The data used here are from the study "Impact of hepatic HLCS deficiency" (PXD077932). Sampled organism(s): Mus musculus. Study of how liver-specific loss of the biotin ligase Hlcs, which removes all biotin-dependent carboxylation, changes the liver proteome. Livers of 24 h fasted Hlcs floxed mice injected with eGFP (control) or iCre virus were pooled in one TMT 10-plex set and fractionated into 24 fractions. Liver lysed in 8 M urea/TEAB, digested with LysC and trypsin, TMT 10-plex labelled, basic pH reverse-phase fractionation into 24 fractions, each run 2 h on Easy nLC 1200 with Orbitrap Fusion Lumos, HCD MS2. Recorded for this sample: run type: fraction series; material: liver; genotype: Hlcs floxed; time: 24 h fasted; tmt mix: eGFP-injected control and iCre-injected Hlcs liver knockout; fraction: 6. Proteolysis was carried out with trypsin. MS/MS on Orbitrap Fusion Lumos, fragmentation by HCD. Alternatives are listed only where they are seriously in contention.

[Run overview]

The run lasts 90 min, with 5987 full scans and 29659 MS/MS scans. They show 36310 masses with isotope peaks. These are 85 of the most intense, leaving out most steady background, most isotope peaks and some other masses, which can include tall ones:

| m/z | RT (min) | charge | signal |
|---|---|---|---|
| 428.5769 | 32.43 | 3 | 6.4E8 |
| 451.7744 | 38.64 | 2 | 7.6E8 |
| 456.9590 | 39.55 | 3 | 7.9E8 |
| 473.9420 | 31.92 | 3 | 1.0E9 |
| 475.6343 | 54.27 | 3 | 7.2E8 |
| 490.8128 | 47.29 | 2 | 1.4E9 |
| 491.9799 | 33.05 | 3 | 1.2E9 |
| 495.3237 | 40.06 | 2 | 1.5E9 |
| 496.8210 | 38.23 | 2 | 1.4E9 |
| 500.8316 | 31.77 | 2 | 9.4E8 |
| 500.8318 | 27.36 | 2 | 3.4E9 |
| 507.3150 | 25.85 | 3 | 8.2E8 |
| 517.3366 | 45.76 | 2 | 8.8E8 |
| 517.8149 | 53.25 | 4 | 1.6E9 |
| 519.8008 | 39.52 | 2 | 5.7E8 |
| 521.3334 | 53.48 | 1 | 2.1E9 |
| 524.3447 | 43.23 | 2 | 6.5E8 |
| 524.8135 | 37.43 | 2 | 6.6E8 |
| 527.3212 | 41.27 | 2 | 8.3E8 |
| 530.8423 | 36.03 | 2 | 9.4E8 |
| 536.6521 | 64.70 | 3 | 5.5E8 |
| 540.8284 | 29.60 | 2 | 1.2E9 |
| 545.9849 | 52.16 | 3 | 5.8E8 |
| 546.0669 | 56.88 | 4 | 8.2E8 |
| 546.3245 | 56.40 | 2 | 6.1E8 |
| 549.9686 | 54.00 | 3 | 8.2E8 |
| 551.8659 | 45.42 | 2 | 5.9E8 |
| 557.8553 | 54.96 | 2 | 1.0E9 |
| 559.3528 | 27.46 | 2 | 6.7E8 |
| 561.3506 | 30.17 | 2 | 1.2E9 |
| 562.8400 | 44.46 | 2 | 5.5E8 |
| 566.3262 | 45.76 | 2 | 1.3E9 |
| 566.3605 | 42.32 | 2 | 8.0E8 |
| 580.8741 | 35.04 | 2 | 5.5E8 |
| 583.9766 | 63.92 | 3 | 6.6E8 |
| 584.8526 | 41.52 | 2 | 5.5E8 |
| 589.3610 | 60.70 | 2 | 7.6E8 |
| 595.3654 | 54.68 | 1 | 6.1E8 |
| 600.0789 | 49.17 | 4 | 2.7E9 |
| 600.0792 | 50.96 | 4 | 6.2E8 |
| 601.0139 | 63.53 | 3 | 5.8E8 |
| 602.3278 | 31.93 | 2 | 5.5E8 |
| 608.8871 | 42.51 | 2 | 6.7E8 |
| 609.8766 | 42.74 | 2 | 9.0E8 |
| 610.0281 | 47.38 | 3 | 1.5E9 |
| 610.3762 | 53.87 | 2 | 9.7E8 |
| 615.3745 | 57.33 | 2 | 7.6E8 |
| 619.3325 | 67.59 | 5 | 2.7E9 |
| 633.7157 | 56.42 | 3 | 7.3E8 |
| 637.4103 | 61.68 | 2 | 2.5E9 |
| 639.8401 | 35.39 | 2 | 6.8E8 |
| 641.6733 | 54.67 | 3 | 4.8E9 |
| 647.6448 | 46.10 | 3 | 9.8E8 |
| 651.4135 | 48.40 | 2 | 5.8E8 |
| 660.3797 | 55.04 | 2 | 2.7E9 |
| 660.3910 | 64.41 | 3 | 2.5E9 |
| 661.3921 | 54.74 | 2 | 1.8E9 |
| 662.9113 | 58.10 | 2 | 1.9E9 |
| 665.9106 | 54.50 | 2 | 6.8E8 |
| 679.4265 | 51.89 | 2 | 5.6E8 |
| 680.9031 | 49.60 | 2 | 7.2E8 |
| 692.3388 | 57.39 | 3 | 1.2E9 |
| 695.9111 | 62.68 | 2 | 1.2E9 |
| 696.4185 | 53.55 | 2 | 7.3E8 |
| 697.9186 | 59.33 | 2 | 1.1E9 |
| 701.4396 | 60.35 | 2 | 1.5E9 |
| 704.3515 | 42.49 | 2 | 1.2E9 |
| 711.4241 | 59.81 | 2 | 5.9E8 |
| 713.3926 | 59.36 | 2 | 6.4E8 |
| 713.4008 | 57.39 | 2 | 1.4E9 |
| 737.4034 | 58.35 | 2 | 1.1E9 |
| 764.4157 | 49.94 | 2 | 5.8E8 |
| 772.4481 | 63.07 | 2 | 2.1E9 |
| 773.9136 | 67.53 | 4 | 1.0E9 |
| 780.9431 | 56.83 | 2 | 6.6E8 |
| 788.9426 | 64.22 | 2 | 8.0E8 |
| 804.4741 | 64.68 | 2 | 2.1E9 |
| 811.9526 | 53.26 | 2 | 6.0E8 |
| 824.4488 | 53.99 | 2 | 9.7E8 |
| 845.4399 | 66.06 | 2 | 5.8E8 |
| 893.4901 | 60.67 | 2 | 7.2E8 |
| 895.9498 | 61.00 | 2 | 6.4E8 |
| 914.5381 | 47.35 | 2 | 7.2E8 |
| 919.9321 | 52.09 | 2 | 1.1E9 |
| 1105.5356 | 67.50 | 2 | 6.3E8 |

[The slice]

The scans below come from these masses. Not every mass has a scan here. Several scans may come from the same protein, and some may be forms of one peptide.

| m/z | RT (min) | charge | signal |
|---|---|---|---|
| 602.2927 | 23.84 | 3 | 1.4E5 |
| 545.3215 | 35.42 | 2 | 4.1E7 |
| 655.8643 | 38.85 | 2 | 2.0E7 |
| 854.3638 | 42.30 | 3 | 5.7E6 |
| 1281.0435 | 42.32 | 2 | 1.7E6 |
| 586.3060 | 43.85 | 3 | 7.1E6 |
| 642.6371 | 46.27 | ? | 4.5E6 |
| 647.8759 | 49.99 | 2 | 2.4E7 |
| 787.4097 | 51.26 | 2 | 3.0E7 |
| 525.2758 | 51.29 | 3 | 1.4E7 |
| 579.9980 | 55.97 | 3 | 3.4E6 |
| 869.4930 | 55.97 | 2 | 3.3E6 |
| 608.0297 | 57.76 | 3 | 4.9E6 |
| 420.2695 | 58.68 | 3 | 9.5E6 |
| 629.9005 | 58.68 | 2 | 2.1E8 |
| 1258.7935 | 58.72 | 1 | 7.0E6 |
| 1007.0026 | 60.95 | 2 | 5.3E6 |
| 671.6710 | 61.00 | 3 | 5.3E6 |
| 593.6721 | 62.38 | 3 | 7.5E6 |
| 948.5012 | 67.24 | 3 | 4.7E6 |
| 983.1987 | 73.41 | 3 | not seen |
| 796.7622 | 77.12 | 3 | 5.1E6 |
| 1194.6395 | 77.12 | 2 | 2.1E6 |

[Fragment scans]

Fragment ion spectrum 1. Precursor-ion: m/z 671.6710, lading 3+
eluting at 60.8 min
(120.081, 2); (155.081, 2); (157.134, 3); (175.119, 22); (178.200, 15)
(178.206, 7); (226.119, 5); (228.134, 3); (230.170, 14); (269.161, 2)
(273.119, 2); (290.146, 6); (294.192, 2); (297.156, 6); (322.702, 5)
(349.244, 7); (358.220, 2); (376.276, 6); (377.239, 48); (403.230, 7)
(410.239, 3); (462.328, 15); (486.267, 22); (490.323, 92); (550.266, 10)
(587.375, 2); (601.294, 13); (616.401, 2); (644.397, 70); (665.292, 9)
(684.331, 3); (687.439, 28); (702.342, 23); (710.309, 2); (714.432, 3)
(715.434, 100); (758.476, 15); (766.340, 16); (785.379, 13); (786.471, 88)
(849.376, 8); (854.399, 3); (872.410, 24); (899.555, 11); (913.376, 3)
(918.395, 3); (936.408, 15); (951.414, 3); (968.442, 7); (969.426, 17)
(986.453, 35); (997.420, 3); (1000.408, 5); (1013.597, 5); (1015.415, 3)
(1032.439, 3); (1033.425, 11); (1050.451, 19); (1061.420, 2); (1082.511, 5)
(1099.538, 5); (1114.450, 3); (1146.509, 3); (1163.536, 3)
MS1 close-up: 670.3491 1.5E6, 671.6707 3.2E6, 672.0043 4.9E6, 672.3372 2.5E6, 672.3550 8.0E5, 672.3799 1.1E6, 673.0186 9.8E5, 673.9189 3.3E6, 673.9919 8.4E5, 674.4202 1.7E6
First choice: [TMT6plex]-FIPGAALNSM[Oxidation]TDM[Oxidation]LDR
P(correct): 99%
Source protein: Isoleucine--tRNA ligase, mitochondrial (Iars2, Q8BIJ6)
Fragment matches: {"F immonium": 120.081, "int. PG": 155.081, "y1": 175.119, "int. PGA": 226.119, "int. LN": 228.134, "cleaved tag": 230.170, "y2-NH3": 273.119, "y2": 290.146, "int. PGAA": 297.156, "a1": 349.244, "b1": 377.239, "y3": 403.230, "int. PGAAL": 410.239, "a2": 462.328, "y4-CH4SO": 486.267, "b2": 490.323, "y4": 550.266, "b3": 587.375, "y5-CH4SO": 601.294, "a4": 616.401, "b4": 644.397, "y5": 665.292, "a5": 687.439, "y6-CH4SO": 702.342, "b5": 715.434, "a6": 758.476, "y6": 766.340, "b6": 786.471, "y7-CH4SO": 849.376, "b7": 899.555, "y7": 913.376, "y8-CH4SO": 936.408, "y8": 1000.408, "b8": 1013.597, "y9-CH4SO": 1050.451, "y9": 1114.450, "y10-CH4SO": 1163.536}

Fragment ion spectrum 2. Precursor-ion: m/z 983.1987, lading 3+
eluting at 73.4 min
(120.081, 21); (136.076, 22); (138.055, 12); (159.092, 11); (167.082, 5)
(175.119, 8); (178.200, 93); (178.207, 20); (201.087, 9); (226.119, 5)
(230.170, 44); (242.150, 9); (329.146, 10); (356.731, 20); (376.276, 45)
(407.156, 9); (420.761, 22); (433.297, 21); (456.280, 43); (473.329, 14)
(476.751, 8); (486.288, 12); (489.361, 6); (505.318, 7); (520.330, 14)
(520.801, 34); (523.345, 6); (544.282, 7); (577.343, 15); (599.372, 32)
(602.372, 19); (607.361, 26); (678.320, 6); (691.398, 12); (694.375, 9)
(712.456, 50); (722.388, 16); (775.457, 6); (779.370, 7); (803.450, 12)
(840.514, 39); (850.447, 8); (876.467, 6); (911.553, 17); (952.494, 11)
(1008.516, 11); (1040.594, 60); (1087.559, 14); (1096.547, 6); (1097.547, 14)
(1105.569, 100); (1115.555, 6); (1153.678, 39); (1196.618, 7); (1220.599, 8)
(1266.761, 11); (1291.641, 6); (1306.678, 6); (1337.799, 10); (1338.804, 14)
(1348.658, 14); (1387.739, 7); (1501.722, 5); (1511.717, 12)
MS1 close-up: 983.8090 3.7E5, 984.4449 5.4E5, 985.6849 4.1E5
First choice: [TMT6plex]-AGQILQAELLAVYGADPGTQDSSGK[TMT6plex]
P(correct): 99%
Source protein: ARF GTPase-activating protein GIT2 (Git2, Q9JLQ2)
Fragment matches: {"Y immonium": 136.076, "int. AE": 201.087, "cleaved tag": 230.170, "int. QI": 242.150, "int. QAE": 329.146, "y1": 376.276, "int. YGAD": 407.156, "y2": 433.297, "b3": 486.288, "y3": 520.330, "y9-H2O 2+": 544.282, "b4": 599.372, "y4": 607.361, "b5": 712.456, "y5": 722.388, "b6": 840.514, "y6": 850.447, "b7": 911.553, "y8": 1008.516, "b8": 1040.594, "y9-H2O": 1087.559, "y9": 1105.569, "b9": 1153.678, "y10": 1220.599, "b10": 1266.761, "y11": 1291.641, "b11": 1337.799, "b11 iso1": 1338.804, "y12": 1348.658, "y13": 1511.717}

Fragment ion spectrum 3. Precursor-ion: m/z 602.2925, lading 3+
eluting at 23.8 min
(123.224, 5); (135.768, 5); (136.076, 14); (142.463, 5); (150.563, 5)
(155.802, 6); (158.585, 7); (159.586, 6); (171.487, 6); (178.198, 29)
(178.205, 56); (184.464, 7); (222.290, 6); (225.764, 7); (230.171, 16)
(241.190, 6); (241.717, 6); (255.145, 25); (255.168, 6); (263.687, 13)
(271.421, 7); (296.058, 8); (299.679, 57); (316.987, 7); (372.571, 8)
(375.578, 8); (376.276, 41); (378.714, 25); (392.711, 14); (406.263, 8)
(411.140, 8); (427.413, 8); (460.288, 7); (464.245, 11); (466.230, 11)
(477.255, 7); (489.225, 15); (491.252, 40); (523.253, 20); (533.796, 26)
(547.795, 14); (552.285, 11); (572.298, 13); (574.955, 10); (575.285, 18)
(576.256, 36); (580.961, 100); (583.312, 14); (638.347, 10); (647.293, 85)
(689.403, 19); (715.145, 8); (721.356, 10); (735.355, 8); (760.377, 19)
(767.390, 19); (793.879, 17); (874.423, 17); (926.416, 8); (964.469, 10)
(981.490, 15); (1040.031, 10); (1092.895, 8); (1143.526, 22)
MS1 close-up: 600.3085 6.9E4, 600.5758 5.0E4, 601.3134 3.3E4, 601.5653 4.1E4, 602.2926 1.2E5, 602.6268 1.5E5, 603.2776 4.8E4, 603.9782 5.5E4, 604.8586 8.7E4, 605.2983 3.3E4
First choice: [TMT6plex]-RPDGEM[Oxidation]NIASGC[Carbamidomethyl]PR
P(correct): 99%
Source protein: TNF receptor-associated factor 5 (Traf5, P70191)
Fragment matches: {"cleaved tag": 230.171, "y2-NH3": 255.145, "b3 2+": 299.679, "b5 2+": 392.711, "b6 2+": 466.230, "y4": 489.225, "b7 2+": 523.253, "y5": 576.256, "precursor-CH4SO 3+": 580.961, "b4-NH3": 638.347, "y6": 647.293, "y7": 760.377, "b5-NH3": 767.390, "y8": 874.423, "b7-CH4SO": 981.490, "y11-CH4SO": 1143.526}

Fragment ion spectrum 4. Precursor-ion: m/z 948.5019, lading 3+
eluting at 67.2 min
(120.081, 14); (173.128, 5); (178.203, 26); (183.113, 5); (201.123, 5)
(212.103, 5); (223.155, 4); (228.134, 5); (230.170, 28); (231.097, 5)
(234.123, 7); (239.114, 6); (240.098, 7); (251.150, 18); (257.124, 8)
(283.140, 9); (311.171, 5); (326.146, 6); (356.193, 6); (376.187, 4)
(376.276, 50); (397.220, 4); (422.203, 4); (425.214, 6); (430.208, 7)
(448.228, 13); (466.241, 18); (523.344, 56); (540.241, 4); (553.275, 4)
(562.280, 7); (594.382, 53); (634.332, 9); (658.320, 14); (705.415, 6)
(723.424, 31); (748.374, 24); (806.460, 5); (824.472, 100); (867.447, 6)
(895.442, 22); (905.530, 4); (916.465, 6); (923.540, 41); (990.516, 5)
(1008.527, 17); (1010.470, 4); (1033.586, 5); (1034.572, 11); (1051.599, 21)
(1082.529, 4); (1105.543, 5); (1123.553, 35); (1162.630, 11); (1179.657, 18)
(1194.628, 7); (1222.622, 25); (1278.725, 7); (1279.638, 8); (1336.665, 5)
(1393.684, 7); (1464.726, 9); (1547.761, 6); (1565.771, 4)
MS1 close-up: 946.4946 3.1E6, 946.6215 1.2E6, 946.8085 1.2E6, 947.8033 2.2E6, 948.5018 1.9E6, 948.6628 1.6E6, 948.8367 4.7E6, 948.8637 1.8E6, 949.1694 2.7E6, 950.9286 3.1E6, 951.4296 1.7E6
First choice: LHGGTPANFLDVGGGATVQQVTEAFK[TMT6plex]
P(correct): 99%
Source protein: Succinate--CoA ligase [ADP-forming] subunit beta, mitochondrial (Sucla2, Q9Z2I9)
Fragment matches: {"F immonium": 120.081, "int. TV-CO": 173.128, "int. TV-H2O": 183.113, "int. TV": 201.123, "a2": 223.155, "int. VQ": 228.134, "cleaved tag": 230.170, "int. TE": 231.097, "b2": 251.150, "int. QQ": 257.124, "int. PAN": 283.140, "int. VQQ": 356.193, "int. FLD": 376.187, "y1": 376.276, "int. PANF": 430.208, "b9 2+": 448.228, "b5": 466.241, "y2": 523.344, "b11-H2O 2+": 553.275, "b11 2+": 562.280, "y3": 594.382, "b7": 634.332, "int. PANFLD": 658.320, "y4-H2O": 705.415, "y4": 723.424, "b8": 748.374, "y5-H2O": 806.460, "y5": 824.472, "a9": 867.447, "b9": 895.442, "y6-H2O": 905.530, "y6": 923.540, "b10-H2O": 990.516, "b10": 1008.527, "y7-H2O": 1033.586, "y7-NH3": 1034.572, "y7": 1051.599, "b11-H2O": 1105.543, "b11": 1123.553, "y8-NH3": 1162.630, "y8": 1179.657, "a12": 1194.628, "b12": 1222.622, "y9": 1278.725, "b13": 1279.638, "b14": 1336.665, "b15": 1393.684, "b16": 1464.726, "b17-H2O": 1547.761, "b17": 1565.771}

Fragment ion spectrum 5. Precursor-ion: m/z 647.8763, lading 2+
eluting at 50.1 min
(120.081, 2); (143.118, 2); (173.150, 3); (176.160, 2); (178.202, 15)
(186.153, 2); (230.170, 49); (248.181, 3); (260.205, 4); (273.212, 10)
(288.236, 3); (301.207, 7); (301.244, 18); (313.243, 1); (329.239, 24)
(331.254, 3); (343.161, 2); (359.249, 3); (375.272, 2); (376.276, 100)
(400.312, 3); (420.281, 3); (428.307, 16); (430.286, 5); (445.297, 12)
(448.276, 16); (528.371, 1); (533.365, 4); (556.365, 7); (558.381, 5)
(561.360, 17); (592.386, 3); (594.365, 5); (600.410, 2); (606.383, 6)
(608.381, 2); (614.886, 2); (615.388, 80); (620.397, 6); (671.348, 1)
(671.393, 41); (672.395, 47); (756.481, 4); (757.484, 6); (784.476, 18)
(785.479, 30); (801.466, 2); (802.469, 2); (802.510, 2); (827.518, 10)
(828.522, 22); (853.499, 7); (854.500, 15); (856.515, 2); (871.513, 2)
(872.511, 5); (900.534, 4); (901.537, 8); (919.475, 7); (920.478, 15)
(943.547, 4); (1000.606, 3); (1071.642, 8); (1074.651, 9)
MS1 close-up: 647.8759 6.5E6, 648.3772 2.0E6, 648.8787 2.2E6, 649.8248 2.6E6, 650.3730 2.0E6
First choice: no peptide assigned

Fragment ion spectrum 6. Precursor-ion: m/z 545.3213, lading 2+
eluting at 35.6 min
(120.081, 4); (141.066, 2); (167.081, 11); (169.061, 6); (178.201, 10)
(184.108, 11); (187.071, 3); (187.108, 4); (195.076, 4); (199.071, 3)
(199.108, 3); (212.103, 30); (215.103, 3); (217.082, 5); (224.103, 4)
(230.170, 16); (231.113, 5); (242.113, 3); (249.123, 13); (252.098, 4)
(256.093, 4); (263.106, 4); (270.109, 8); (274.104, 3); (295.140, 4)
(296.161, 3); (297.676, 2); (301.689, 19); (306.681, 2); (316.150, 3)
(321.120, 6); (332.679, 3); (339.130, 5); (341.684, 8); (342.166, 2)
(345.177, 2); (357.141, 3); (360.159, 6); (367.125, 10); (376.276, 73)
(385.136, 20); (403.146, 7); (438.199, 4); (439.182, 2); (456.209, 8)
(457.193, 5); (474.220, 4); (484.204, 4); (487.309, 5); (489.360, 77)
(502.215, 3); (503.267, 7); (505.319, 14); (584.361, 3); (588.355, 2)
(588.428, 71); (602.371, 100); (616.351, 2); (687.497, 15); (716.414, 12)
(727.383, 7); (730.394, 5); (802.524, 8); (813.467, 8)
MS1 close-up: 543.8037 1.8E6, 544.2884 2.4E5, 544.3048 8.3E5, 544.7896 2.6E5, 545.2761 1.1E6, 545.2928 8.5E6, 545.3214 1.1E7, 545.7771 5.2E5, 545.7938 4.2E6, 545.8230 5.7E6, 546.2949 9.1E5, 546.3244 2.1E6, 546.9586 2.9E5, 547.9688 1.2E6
First choice: EGTDVVIK[TMT6plex]
P(correct): 99%
Source protein: Isoleucine--tRNA ligase, mitochondrial (Iars2, Q8BIJ6)
Fragment matches: {"b2-H2O": 169.061, "b2": 187.071, "int. DV-CO": 187.108, "int. TD-H2O": 199.071, "int. DV": 215.103, "int. TD": 217.082, "cleaved tag": 230.170, "int. GTD-H2O": 256.093, "b3-H2O": 270.109, "int. GTD": 274.104, "int. TDV": 316.150, "y1": 376.276, "b4-H2O": 385.136, "b4": 403.146, "a5": 474.220, "b5-H2O": 484.204, "y2": 489.360, "b5": 502.215, "y3": 588.428, "y4": 687.497, "y5": 802.524}

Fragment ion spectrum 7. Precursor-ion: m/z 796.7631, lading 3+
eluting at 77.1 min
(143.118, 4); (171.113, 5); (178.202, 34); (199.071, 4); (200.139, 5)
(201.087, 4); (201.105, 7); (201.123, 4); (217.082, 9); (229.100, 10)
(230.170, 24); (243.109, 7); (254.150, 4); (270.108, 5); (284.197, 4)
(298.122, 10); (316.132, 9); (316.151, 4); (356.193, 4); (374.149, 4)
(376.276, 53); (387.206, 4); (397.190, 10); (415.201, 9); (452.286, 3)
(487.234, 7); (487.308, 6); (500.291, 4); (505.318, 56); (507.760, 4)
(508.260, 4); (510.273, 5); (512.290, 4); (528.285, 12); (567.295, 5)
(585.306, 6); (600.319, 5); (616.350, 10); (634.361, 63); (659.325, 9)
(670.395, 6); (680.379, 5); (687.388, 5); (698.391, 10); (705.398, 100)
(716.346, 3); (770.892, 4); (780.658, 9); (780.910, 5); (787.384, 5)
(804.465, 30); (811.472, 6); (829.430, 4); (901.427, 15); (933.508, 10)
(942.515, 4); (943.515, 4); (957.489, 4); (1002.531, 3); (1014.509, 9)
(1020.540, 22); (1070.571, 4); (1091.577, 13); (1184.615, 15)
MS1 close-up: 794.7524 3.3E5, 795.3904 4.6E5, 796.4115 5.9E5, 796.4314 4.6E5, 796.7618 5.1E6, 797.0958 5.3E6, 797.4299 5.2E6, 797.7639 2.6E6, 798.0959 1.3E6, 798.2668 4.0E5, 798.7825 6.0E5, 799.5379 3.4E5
First choice: LGIPMSVLMGANIASEVAEEK[TMT6plex]
P(correct): 99%
Source protein: Glycerol-3-phosphate dehydrogenase [NAD(+)], cytoplasmic (Gpd1, P13707)
Fragment matches: {"a2": 143.118, "b2": 171.113, "int. SE-H2O": 199.071, "int. AE": 201.087, "int. PM-CO": 201.105, "int. SE": 217.082, "int. PM": 229.100, "cleaved tag": 230.170, "int. GAN": 243.109, "b3": 284.197, "int. PMS-H2O": 298.122, "int. PMS": 316.132, "int. SEV": 316.151, "int. GANI": 356.193, "int. MGAN": 374.149, "y1": 376.276, "int. PMSV": 415.201, "y2-H2O": 487.308, "y2": 505.318, "b5": 512.290, "int. PMSVL": 528.285, "y3-H2O": 616.350, "y3": 634.361, "int. PMSVLM": 659.325, "a7": 670.395, "b7-H2O": 680.379, "y4-H2O": 687.388, "b7": 698.391, "y4": 705.398, "y5": 804.465, "b8": 811.472, "y6": 933.508, "b9": 942.515, "b9 iso1": 943.515, "y7-H2O": 1002.531, "y7": 1020.540, "b11": 1070.571, "y8": 1091.577, "b12": 1184.615}

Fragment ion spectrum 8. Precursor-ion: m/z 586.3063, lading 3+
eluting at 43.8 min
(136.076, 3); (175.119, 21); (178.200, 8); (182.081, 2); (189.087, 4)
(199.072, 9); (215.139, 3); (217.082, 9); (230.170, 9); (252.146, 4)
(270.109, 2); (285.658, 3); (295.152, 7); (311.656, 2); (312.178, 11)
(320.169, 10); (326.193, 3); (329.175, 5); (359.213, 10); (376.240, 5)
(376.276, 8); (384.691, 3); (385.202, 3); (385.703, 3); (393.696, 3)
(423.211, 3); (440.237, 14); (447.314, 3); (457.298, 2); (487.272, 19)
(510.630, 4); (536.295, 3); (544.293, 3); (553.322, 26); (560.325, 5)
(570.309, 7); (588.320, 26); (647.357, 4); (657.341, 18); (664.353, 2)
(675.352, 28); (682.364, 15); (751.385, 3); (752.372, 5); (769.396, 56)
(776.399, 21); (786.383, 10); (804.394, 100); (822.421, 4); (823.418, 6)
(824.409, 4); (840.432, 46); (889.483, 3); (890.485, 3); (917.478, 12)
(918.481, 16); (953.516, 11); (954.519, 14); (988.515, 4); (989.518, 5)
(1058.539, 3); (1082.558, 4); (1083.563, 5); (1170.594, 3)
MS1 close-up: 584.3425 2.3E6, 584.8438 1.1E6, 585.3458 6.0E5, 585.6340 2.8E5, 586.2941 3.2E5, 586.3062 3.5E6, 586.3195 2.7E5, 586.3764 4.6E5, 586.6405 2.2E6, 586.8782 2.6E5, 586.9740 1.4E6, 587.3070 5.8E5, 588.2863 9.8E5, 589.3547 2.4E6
First choice: [TMT6plex]-EQTSELASELQHR
P(correct): 99%
Source protein: GRIP1-associated protein 1 (Gripap1, Q8VD04)
Fragment matches: {"y1": 175.119, "int. TS": 189.087, "int. SE-H2O": 199.072, "int. SE": 217.082, "cleaved tag": 230.170, "y2-NH3": 295.152, "y2": 312.178, "b1": 359.213, "y6 2+": 385.202, "y3-NH3": 423.211, "y3": 440.237, "b2": 487.272, "y4-NH3": 536.295, "y4": 553.322, "a3": 560.325, "b3-H2O": 570.309, "b3": 588.320, "a4": 647.357, "b4-H2O": 657.341, "y5-H2O": 664.353, "b4": 675.352, "y5": 682.364, "y6-H2O": 751.385, "y6-NH3": 752.372, "y6": 769.396, "a5": 776.399, "b5-H2O": 786.383, "b5": 804.394, "y7-H2O": 822.421, "y7": 840.432, "a6": 889.483, "a6 iso1": 890.485, "b6": 917.478, "y8": 953.516, "b7": 988.515, "b7 iso1": 989.518, "y9": 1082.558, "y9 iso1": 1083.563}

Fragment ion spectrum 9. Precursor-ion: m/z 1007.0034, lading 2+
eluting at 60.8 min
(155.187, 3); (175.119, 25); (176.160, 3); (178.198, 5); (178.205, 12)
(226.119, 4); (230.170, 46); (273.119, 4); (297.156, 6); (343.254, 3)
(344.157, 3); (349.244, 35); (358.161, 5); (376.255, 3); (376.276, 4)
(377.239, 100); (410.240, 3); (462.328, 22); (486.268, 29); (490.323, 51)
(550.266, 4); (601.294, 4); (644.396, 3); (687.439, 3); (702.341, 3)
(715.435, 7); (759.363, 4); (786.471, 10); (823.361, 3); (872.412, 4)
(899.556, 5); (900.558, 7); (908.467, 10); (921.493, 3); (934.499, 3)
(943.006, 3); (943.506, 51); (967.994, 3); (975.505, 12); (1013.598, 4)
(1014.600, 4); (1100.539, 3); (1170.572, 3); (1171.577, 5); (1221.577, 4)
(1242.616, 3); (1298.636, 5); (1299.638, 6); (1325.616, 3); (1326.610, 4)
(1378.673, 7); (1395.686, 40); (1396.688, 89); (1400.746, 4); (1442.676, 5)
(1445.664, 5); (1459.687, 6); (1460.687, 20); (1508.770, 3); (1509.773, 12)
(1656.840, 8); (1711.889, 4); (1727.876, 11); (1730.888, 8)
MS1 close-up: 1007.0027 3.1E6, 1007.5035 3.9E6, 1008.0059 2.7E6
The same neutral mass as scan 1, in a different charge state and at about the same time. Shared peaks include that scan's b2, b4, b5, b6, b7, b8, y1 and y4.
First choice: [TMT6plex]-FIPGAALNSM[Oxidation]TDM[Oxidation]LDR
P(correct): 99%
Source protein: Isoleucine--tRNA ligase, mitochondrial (Iars2, Q8BIJ6)
Fragment matches: {"y1": 175.119, "int. PGA": 226.119, "cleaved tag": 230.170, "y2-NH3": 273.119, "int. PGAA": 297.156, "a1": 349.244, "b1": 377.239, "int. PGAAL": 410.240, "a2": 462.328, "y4-CH4SO": 486.268, "b2": 490.323, "y4": 550.266, "y5-CH4SO": 601.294, "b4": 644.396, "a5": 687.439, "y6-CH4SO": 702.341, "b5": 715.435, "b6": 786.471, "b7": 899.556, "b8": 1013.598, "b8 iso1": 1014.600, "y14-CH4SO": 1459.687}

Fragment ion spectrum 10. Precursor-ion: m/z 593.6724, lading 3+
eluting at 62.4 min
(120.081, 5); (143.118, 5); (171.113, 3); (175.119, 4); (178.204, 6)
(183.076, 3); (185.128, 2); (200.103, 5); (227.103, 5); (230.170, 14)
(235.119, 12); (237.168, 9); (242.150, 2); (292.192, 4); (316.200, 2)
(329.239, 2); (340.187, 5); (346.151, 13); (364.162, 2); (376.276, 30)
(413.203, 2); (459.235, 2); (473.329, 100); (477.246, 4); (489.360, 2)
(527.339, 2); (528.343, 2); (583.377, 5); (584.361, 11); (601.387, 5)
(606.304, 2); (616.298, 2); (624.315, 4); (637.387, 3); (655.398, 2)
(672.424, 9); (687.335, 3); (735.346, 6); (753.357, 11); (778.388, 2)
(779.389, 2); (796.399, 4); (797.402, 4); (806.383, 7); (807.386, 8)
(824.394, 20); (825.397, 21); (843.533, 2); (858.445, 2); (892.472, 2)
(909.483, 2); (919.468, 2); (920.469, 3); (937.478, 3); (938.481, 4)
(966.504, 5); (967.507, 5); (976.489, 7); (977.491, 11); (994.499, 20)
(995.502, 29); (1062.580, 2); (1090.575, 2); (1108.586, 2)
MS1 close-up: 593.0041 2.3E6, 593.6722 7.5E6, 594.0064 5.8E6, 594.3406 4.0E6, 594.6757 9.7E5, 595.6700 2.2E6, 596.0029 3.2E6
First choice: HPELFEALGIAQPK[TMT6plex]
P(correct): 99%
Source protein: 26S proteasome regulatory subunit 8 (Psmc5, P62196)
Fragment matches: {"F immonium": 120.081, "int. LG-CO": 143.118, "int. LG": 171.113, "int. AL": 185.128, "int. AQ": 200.103, "int. PE": 227.103, "cleaved tag": 230.170, "b2": 235.119, "y2 2+": 237.168, "int. ALG": 242.150, "int. PEL": 340.187, "b3-H2O": 346.151, "b3": 364.162, "y1": 376.276, "b4-H2O": 459.235, "y2": 473.329, "b4": 477.246, "y3-H2O": 583.377, "y3-NH3": 584.361, "y3": 601.387, "b5-H2O": 606.304, "int. PELFE": 616.298, "b5": 624.315, "y4-NH3": 655.398, "y4": 672.424, "int. PELFEA": 687.335, "b6-H2O": 735.346, "b6": 753.357, "a7": 796.399, "b7-H2O": 806.383, "b7": 824.394, "b7 iso1": 825.397, "a8": 909.483, "b8-H2O": 919.468, "b8": 937.478, "a9": 966.504, "a9 iso1": 967.507, "b9-H2O": 976.489, "b9": 994.499}

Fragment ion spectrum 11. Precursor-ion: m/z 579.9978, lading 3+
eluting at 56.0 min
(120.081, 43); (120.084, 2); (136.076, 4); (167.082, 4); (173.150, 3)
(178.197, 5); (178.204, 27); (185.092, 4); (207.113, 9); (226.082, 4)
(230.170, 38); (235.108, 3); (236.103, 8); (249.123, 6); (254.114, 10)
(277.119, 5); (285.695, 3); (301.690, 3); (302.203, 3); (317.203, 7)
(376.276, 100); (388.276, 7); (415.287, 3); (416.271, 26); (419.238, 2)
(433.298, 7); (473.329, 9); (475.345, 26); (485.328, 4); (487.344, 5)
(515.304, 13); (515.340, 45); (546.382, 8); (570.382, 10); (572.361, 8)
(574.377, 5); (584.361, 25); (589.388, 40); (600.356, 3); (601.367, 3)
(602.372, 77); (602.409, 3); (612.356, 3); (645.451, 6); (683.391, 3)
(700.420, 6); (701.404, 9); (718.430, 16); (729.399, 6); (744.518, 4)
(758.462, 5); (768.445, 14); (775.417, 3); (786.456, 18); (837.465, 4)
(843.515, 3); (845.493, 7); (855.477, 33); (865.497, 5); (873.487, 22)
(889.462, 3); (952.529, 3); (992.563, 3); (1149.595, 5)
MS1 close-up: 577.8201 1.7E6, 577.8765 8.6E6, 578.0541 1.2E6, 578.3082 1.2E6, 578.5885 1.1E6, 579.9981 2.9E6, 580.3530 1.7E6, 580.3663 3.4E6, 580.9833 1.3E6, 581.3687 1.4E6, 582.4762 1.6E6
First choice: [TMT6plex]-SVVSPSSFENVK[TMT6plex]
P(correct): 99%
Source protein: Cell division control protein 42 homolog (Cdc42, P60766)
Fragment matches: {"F immonium": 120.081, "int. SP-H2O": 167.082, "int. SP": 185.092, "int. SF-CO": 207.113, "cleaved tag": 230.170, "int. SF": 235.108, "int. FE-CO": 249.123, "int. FE": 277.119, "b1": 317.203, "y1": 376.276, "a2": 388.276, "b2": 416.271, "y2": 475.345, "a3": 487.344, "b3": 515.340, "y3-NH3": 572.361, "a4": 574.377, "b4-H2O": 584.361, "y3": 589.388, "b4": 602.372, "y4-H2O": 700.420, "y4-NH3": 701.404, "y4": 718.430, "a6": 758.462, "b6-H2O": 768.445, "b6": 786.456, "a7": 845.493, "b7-H2O": 855.477, "y5": 865.497, "b7": 873.487, "y6": 952.529, "b9": 1149.595}

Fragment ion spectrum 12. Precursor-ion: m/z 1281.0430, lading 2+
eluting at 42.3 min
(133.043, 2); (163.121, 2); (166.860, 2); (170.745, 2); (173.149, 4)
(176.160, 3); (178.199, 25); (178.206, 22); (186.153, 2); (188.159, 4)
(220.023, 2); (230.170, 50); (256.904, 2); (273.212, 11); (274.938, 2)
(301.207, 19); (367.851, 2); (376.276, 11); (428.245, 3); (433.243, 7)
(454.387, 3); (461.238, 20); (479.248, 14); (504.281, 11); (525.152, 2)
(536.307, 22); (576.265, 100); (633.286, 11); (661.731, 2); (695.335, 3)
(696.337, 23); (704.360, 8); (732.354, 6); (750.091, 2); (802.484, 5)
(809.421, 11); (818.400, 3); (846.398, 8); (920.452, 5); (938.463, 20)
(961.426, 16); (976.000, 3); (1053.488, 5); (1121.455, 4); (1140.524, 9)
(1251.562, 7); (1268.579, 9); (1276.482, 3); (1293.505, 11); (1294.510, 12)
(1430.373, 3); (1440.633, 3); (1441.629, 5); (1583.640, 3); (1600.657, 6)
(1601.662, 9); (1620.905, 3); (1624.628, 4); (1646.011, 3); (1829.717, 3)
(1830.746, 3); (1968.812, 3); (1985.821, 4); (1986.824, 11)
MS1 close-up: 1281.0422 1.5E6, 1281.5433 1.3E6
First choice: [TMT6plex]-AC[Carbamidomethyl]N[Deamidated]GVNDC[Carbamidomethyl]GDQSDELC[Carbamidomethyl]C[Carbamidomethyl]K[TMT6plex]
P(correct): 99%
Source protein: Complement factor I (Cfi, Q61129)
Fragment matches: {"C(cam) immonium": 133.043, "cleaved tag": 230.170, "a1": 273.212, "b1": 301.207, "y1": 376.276, "a2": 433.243, "b2": 461.238, "y2": 536.307, "b3": 576.265, "b4": 633.286, "y3": 696.337, "a5": 704.360, "b5": 732.354, "y4": 809.421, "a6": 818.400, "b6": 846.398, "y5-H2O": 920.452, "y5": 938.463, "b7": 961.426, "y6": 1053.488, "b8": 1121.455, "y7": 1140.524, "y8-NH3": 1251.562, "y8": 1268.579, "b10-NH3": 1276.482, "b10": 1293.505, "b10 iso1": 1294.510, "y10": 1440.633, "y10 iso1": 1441.629, "y11-NH3": 1583.640, "y11": 1600.657, "y11 iso1": 1601.662, "y13": 1829.717, "y15": 1985.821}

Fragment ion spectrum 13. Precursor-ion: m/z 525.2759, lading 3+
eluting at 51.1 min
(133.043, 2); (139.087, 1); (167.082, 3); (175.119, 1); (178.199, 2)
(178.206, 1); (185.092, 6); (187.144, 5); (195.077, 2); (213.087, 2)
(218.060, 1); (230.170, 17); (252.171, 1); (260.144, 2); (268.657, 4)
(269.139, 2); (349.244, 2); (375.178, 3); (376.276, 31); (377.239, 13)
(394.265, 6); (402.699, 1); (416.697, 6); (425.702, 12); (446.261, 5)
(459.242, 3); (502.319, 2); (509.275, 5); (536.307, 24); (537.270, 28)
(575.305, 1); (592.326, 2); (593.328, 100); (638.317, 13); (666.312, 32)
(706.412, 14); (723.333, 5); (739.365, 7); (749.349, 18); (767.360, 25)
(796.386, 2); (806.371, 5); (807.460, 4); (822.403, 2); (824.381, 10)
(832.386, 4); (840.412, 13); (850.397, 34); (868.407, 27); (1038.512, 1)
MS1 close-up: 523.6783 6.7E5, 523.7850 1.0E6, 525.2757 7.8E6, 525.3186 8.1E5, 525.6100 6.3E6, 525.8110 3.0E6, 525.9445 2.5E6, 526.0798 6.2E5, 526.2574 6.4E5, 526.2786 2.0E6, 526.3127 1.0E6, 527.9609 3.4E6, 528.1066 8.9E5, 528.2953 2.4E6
First choice: [TMT6plex]-FC[Carbamidomethyl]ETTIGC[Carbamidomethyl]K[TMT6plex]
P(correct): 99%
Source protein: Glycerol-3-phosphate dehydrogenase [NAD(+)], cytoplasmic (Gpd1, P13707)
Fragment matches: {"C(cam) immonium": 133.043, "int. GC[Carbamidomethyl]": 218.060, "cleaved tag": 230.170, "y2-NH3 2+": 260.144, "y2 2+": 268.657, "a1": 349.244, "y1": 376.276, "b1": 377.239, "a2": 509.275, "y2": 536.307, "b2": 537.270, "y3": 593.328, "a3": 638.317, "b3": 666.312, "y4": 706.412, "a4": 739.365, "b4-H2O": 749.349, "b4": 767.360, "y5": 807.460, "a5": 840.412, "b5-H2O": 850.397, "b5": 868.407, "b7": 1038.512}

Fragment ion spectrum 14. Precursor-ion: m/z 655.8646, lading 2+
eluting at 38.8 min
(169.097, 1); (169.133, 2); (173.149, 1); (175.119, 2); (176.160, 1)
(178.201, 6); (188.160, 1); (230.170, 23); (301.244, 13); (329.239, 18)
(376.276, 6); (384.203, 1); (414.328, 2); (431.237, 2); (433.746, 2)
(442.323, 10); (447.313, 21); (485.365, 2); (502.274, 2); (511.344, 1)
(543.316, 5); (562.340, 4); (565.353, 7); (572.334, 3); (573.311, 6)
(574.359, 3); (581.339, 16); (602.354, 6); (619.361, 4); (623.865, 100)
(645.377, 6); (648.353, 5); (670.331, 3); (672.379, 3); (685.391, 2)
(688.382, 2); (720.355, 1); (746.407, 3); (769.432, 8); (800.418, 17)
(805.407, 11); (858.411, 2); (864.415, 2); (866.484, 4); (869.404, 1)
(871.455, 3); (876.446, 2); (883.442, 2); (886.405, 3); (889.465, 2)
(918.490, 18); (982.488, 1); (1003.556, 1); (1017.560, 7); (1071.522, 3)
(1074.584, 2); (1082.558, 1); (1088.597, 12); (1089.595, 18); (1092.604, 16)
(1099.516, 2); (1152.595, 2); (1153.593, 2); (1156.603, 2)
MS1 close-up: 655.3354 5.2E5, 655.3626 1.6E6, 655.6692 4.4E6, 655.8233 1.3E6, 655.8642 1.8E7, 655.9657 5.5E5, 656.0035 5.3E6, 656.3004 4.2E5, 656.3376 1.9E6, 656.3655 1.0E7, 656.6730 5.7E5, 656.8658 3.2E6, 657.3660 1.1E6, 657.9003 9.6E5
First choice: [TMT6plex]-VLC[Carbamidomethyl]M[Oxidation]DAK[TMT6plex]
P(correct): 99%
Source protein: Succinate--CoA ligase [ADP-forming] subunit beta, mitochondrial (Sucla2, Q9Z2I9)
Fragment matches: {"cleaved tag": 230.170, "a1": 301.244, "b1": 329.239, "y1": 376.276, "a2": 414.328, "b2": 442.323, "y2": 447.313, "y3": 562.340, "a3": 574.359, "b3": 602.354, "precursor-CH4SO 2+": 623.865, "y4-CH4SO": 645.377, "b4-CH4SO": 685.391, "b5-CH4SO": 800.418, "y5-CH4SO": 805.407, "b5": 864.415, "y5": 869.404, "b6-CH4SO": 871.455, "y6-CH4SO": 918.490, "y6": 982.488}

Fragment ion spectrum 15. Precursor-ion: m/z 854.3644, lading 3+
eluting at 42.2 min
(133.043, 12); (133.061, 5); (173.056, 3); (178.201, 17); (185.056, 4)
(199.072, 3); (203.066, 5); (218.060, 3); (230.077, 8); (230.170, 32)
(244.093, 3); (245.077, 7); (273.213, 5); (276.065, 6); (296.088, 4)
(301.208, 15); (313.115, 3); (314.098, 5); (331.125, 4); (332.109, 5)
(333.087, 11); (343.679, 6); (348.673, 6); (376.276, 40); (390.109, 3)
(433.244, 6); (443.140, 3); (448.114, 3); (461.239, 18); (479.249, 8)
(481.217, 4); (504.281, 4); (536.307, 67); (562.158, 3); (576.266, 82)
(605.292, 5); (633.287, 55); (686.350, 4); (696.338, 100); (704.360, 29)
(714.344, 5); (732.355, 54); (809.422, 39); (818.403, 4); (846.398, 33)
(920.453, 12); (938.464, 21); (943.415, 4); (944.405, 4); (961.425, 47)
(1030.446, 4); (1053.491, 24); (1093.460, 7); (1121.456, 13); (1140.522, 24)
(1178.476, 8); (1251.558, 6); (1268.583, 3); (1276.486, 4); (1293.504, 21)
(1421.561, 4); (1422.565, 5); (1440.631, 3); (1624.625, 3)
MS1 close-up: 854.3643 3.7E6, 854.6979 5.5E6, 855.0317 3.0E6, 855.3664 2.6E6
The same neutral mass as scan 12, in a different charge state and at about the same time. The peaks in common include that scan's y2, y3, y4, y5, y6, y7, y8 and y10.
First choice: [TMT6plex]-AC[Carbamidomethyl]N[Deamidated]GVNDC[Carbamidomethyl]GDQSDELC[Carbamidomethyl]C[Carbamidomethyl]K[TMT6plex]
P(correct): 99%
Source protein: Complement factor I (Cfi, Q61129)
Fragment matches: {"C(cam) immonium": 133.043, "int. N[Deamidated]G": 173.056, "int. SD-H2O": 185.056, "int. SD": 203.066, "int. C[Carbamidomethyl]G": 218.060, "int. ND": 230.077, "cleaved tag": 230.170, "int. DQ": 244.093, "int. DE": 245.077, "a1": 273.213, "int. C[Carbamidomethyl]N[Deamidated]": 276.065, "b1": 301.208, "int. DQS-H2O": 313.115, "int. SDE-H2O": 314.098, "int. DQS": 331.125, "int. SDE": 332.109, "int. C[Carbamidomethyl]N[Deamidated]G": 333.087, "y3 2+": 348.673, "y1": 376.276, "int. NDC[Carbamidomethyl]": 390.109, "a2": 433.244, "int. DC[Carbamidomethyl]GD": 448.114, "b2": 461.239, "y2": 536.307, "b3": 576.266, "a4": 605.292, "b4": 633.287, "y3": 696.338, "a5": 704.360, "b5-H2O": 714.344, "b5": 732.355, "y4": 809.422, "a6": 818.403, "b6": 846.398, "y5-H2O": 920.453, "y5": 938.464, "b7-H2O": 943.415, "b7-NH3": 944.405, "b7": 961.425, "y6": 1053.491, "a8": 1093.460, "b8": 1121.456, "y7": 1140.522, "b9": 1178.476, "y8-NH3": 1251.558, "y8": 1268.583, "b10-NH3": 1276.486, "b10": 1293.504, "b11": 1421.561, "b11 iso1": 1422.565, "y10": 1440.631}

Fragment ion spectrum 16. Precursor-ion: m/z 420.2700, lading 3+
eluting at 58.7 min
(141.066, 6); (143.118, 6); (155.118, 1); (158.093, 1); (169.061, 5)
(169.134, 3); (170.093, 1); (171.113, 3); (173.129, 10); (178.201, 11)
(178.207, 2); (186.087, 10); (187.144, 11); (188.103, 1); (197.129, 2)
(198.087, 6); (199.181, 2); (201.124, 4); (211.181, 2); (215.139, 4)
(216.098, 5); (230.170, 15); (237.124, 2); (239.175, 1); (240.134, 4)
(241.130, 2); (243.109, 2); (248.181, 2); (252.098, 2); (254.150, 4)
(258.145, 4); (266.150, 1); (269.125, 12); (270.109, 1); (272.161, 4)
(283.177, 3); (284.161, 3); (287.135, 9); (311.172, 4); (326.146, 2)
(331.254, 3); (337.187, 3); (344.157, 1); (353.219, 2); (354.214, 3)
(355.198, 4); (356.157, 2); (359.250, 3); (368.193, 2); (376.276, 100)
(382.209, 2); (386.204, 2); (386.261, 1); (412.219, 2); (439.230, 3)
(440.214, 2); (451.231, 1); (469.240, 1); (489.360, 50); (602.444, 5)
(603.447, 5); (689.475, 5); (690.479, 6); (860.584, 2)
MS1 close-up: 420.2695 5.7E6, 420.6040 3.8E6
First choice: ANTIGISLIK[TMT6plex]
P(correct): 99%
Source protein: Glycerol-3-phosphate dehydrogenase [NAD(+)], cytoplasmic (Gpd1, P13707)
Fragment matches: {"int. IG-CO": 143.118, "a2": 158.093, "b2-NH3": 169.061, "int. IG": 171.113, "int. IS-CO": 173.129, "b2": 186.087, "int. TI-CO": 187.144, "int. NT-CO": 188.103, "int. TI-H2O": 197.129, "int. NT-H2O": 198.087, "int. IS": 201.124, "int. TI": 215.139, "int. NT": 216.098, "cleaved tag": 230.170, "int. GIS-H2O": 240.134, "int. TIG-H2O": 254.150, "int. GIS": 258.145, "b3-H2O": 269.125, "b3-NH3": 270.109, "int. TIG": 272.161, "b3": 287.135, "y1-NH3": 359.250, "y1": 376.276, "b4-H2O": 382.209, "int. NTIG": 386.204, "b5-H2O": 439.230, "b5-NH3": 440.214, "y2": 489.360, "y3": 602.444, "y4": 689.475}

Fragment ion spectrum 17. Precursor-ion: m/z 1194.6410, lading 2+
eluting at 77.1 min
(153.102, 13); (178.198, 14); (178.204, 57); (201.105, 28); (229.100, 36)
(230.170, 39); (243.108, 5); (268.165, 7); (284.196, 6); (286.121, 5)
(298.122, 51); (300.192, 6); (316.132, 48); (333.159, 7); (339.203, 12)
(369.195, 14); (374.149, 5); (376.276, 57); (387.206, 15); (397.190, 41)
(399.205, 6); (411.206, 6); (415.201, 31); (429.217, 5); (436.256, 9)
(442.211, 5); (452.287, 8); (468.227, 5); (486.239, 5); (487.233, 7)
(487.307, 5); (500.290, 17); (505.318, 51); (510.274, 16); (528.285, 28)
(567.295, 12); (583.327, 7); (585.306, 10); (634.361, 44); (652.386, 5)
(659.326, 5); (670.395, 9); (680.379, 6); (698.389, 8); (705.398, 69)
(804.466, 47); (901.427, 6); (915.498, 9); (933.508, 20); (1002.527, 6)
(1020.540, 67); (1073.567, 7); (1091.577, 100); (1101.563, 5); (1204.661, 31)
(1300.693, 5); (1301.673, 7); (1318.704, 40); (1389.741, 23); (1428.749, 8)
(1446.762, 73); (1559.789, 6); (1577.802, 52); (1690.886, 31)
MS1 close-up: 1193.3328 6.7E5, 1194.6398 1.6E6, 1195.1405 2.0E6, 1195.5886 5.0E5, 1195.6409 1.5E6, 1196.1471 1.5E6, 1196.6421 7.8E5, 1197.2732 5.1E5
Same neutral mass as scan 7, at another charge and at about the same time. The peaks in common include scan 7's y1, y2, y3, y4, y5, y6, y7 and y8.
First choice: LGIPMSVLMGANIASEVAEEK[TMT6plex]
P(correct): 99%
Source protein: Glycerol-3-phosphate dehydrogenase [NAD(+)], cytoplasmic (Gpd1, P13707)
Fragment matches: {"b2-H2O": 153.102, "int. PM-CO": 201.105, "int. PM": 229.100, "cleaved tag": 230.170, "int. GAN": 243.108, "int. GIP": 268.165, "b3": 284.196, "int. PMS-H2O": 298.122, "int. SVL": 300.192, "int. PMS": 316.132, "int. MGAN": 374.149, "y1": 376.276, "int. GIPM": 399.205, "int. PMSV": 415.201, "int. IPMS": 429.217, "y2-H2O": 487.307, "y2": 505.318, "int. PMSVL": 528.285, "y3": 634.361, "int. PMSVLM": 659.326, "a7": 670.395, "b7-H2O": 680.379, "b7": 698.389, "y4": 705.398, "y5": 804.466, "y6-H2O": 915.498, "y6": 933.508, "y7-H2O": 1002.527, "y7": 1020.540, "y8-H2O": 1073.567, "y8": 1091.577, "y9": 1204.661, "y10-H2O": 1300.693, "y10-NH3": 1301.673, "y10": 1318.704, "y11": 1389.741, "y12-H2O": 1428.749, "y12": 1446.762, "y13-H2O": 1559.789, "y13": 1577.802, "y14": 1690.886}

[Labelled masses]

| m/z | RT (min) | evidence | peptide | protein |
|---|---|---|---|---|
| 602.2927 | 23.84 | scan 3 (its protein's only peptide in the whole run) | [TMT6plex]-RPDGEM[Oxidation]NIASGC[Carbamidomethyl]PR | Traf5 (rests on one peptide) |
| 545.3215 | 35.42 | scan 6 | EGTDVVIK[TMT6plex] | Iars2 |
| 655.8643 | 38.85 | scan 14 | [TMT6plex]-VLC[Carbamidomethyl]M[Oxidation]DAK[TMT6plex] | Sucla2 |
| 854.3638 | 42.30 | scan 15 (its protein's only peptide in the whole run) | [TMT6plex]-AC[Carbamidomethyl]N[Deamidated]GVNDC[Carbamidomethyl]GDQSDELC[Carbamidomethyl]C[Carbamidomethyl]K[TMT6plex] | Cfi (rests on one peptide) |
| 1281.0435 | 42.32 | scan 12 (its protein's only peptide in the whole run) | [TMT6plex]-AC[Carbamidomethyl]N[Deamidated]GVNDC[Carbamidomethyl]GDQSDELC[Carbamidomethyl]C[Carbamidomethyl]K[TMT6plex] | Cfi (rests on one peptide) |
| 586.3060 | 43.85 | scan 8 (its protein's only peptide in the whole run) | [TMT6plex]-EQTSELASELQHR | Gripap1 (rests on one peptide) |
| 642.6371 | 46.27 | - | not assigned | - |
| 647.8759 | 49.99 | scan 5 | not assigned | - |
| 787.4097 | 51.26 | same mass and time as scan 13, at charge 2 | [TMT6plex]-FC[Carbamidomethyl]ETTIGC[Carbamidomethyl]K[TMT6plex] | Gpd1 |
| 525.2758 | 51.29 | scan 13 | [TMT6plex]-FC[Carbamidomethyl]ETTIGC[Carbamidomethyl]K[TMT6plex] | Gpd1 |
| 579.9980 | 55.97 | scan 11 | [TMT6plex]-SVVSPSSFENVK[TMT6plex] | Cdc42 |
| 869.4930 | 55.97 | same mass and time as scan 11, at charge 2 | [TMT6plex]-SVVSPSSFENVK[TMT6plex] | Cdc42 |
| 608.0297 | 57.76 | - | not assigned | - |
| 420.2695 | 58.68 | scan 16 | ANTIGISLIK[TMT6plex] | Gpd1 |
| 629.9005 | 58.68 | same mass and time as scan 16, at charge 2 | ANTIGISLIK[TMT6plex] | Gpd1 |
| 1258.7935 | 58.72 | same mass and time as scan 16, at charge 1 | ANTIGISLIK[TMT6plex] | Gpd1 |
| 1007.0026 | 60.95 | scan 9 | [TMT6plex]-FIPGAALNSM[Oxidation]TDM[Oxidation]LDR | Iars2 |
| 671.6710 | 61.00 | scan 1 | [TMT6plex]-FIPGAALNSM[Oxidation]TDM[Oxidation]LDR | Iars2 |
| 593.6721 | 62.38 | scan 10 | HPELFEALGIAQPK[TMT6plex] | Psmc5 |
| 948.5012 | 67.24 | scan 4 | LHGGTPANFLDVGGGATVQQVTEAFK[TMT6plex] | Sucla2 |
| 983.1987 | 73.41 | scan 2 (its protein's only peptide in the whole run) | [TMT6plex]-AGQILQAELLAVYGADPGTQDSSGK[TMT6plex] | Git2 (rests on one peptide) |
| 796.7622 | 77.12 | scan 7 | LGIPMSVLMGANIASEVAEEK[TMT6plex] | Gpd1 |
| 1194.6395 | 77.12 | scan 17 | LGIPMSVLMGANIASEVAEEK[TMT6plex] | Gpd1 |

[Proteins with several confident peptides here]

- Scans 1, 6 and 9: 2 peptides of Isoleucine--tRNA ligase, mitochondrial (Iars2, Q8BIJ6). These scans cover residues 438-445 and 501-516 of its 1012 residues.
- Scans 4 and 14: 2 peptides of Succinate--CoA ligase [ADP-forming] subunit beta, mitochondrial (Sucla2, Q9Z2I9). These scans cover residues 268-274 and 337-362 of its 463 residues.
- Scans 7, 13, 16 and 17: 3 peptides of Glycerol-3-phosphate dehydrogenase [NAD(+)], cytoplasmic (Gpd1, P13707). These scans cover residues 111-120 and 140-169 of its 349 residues.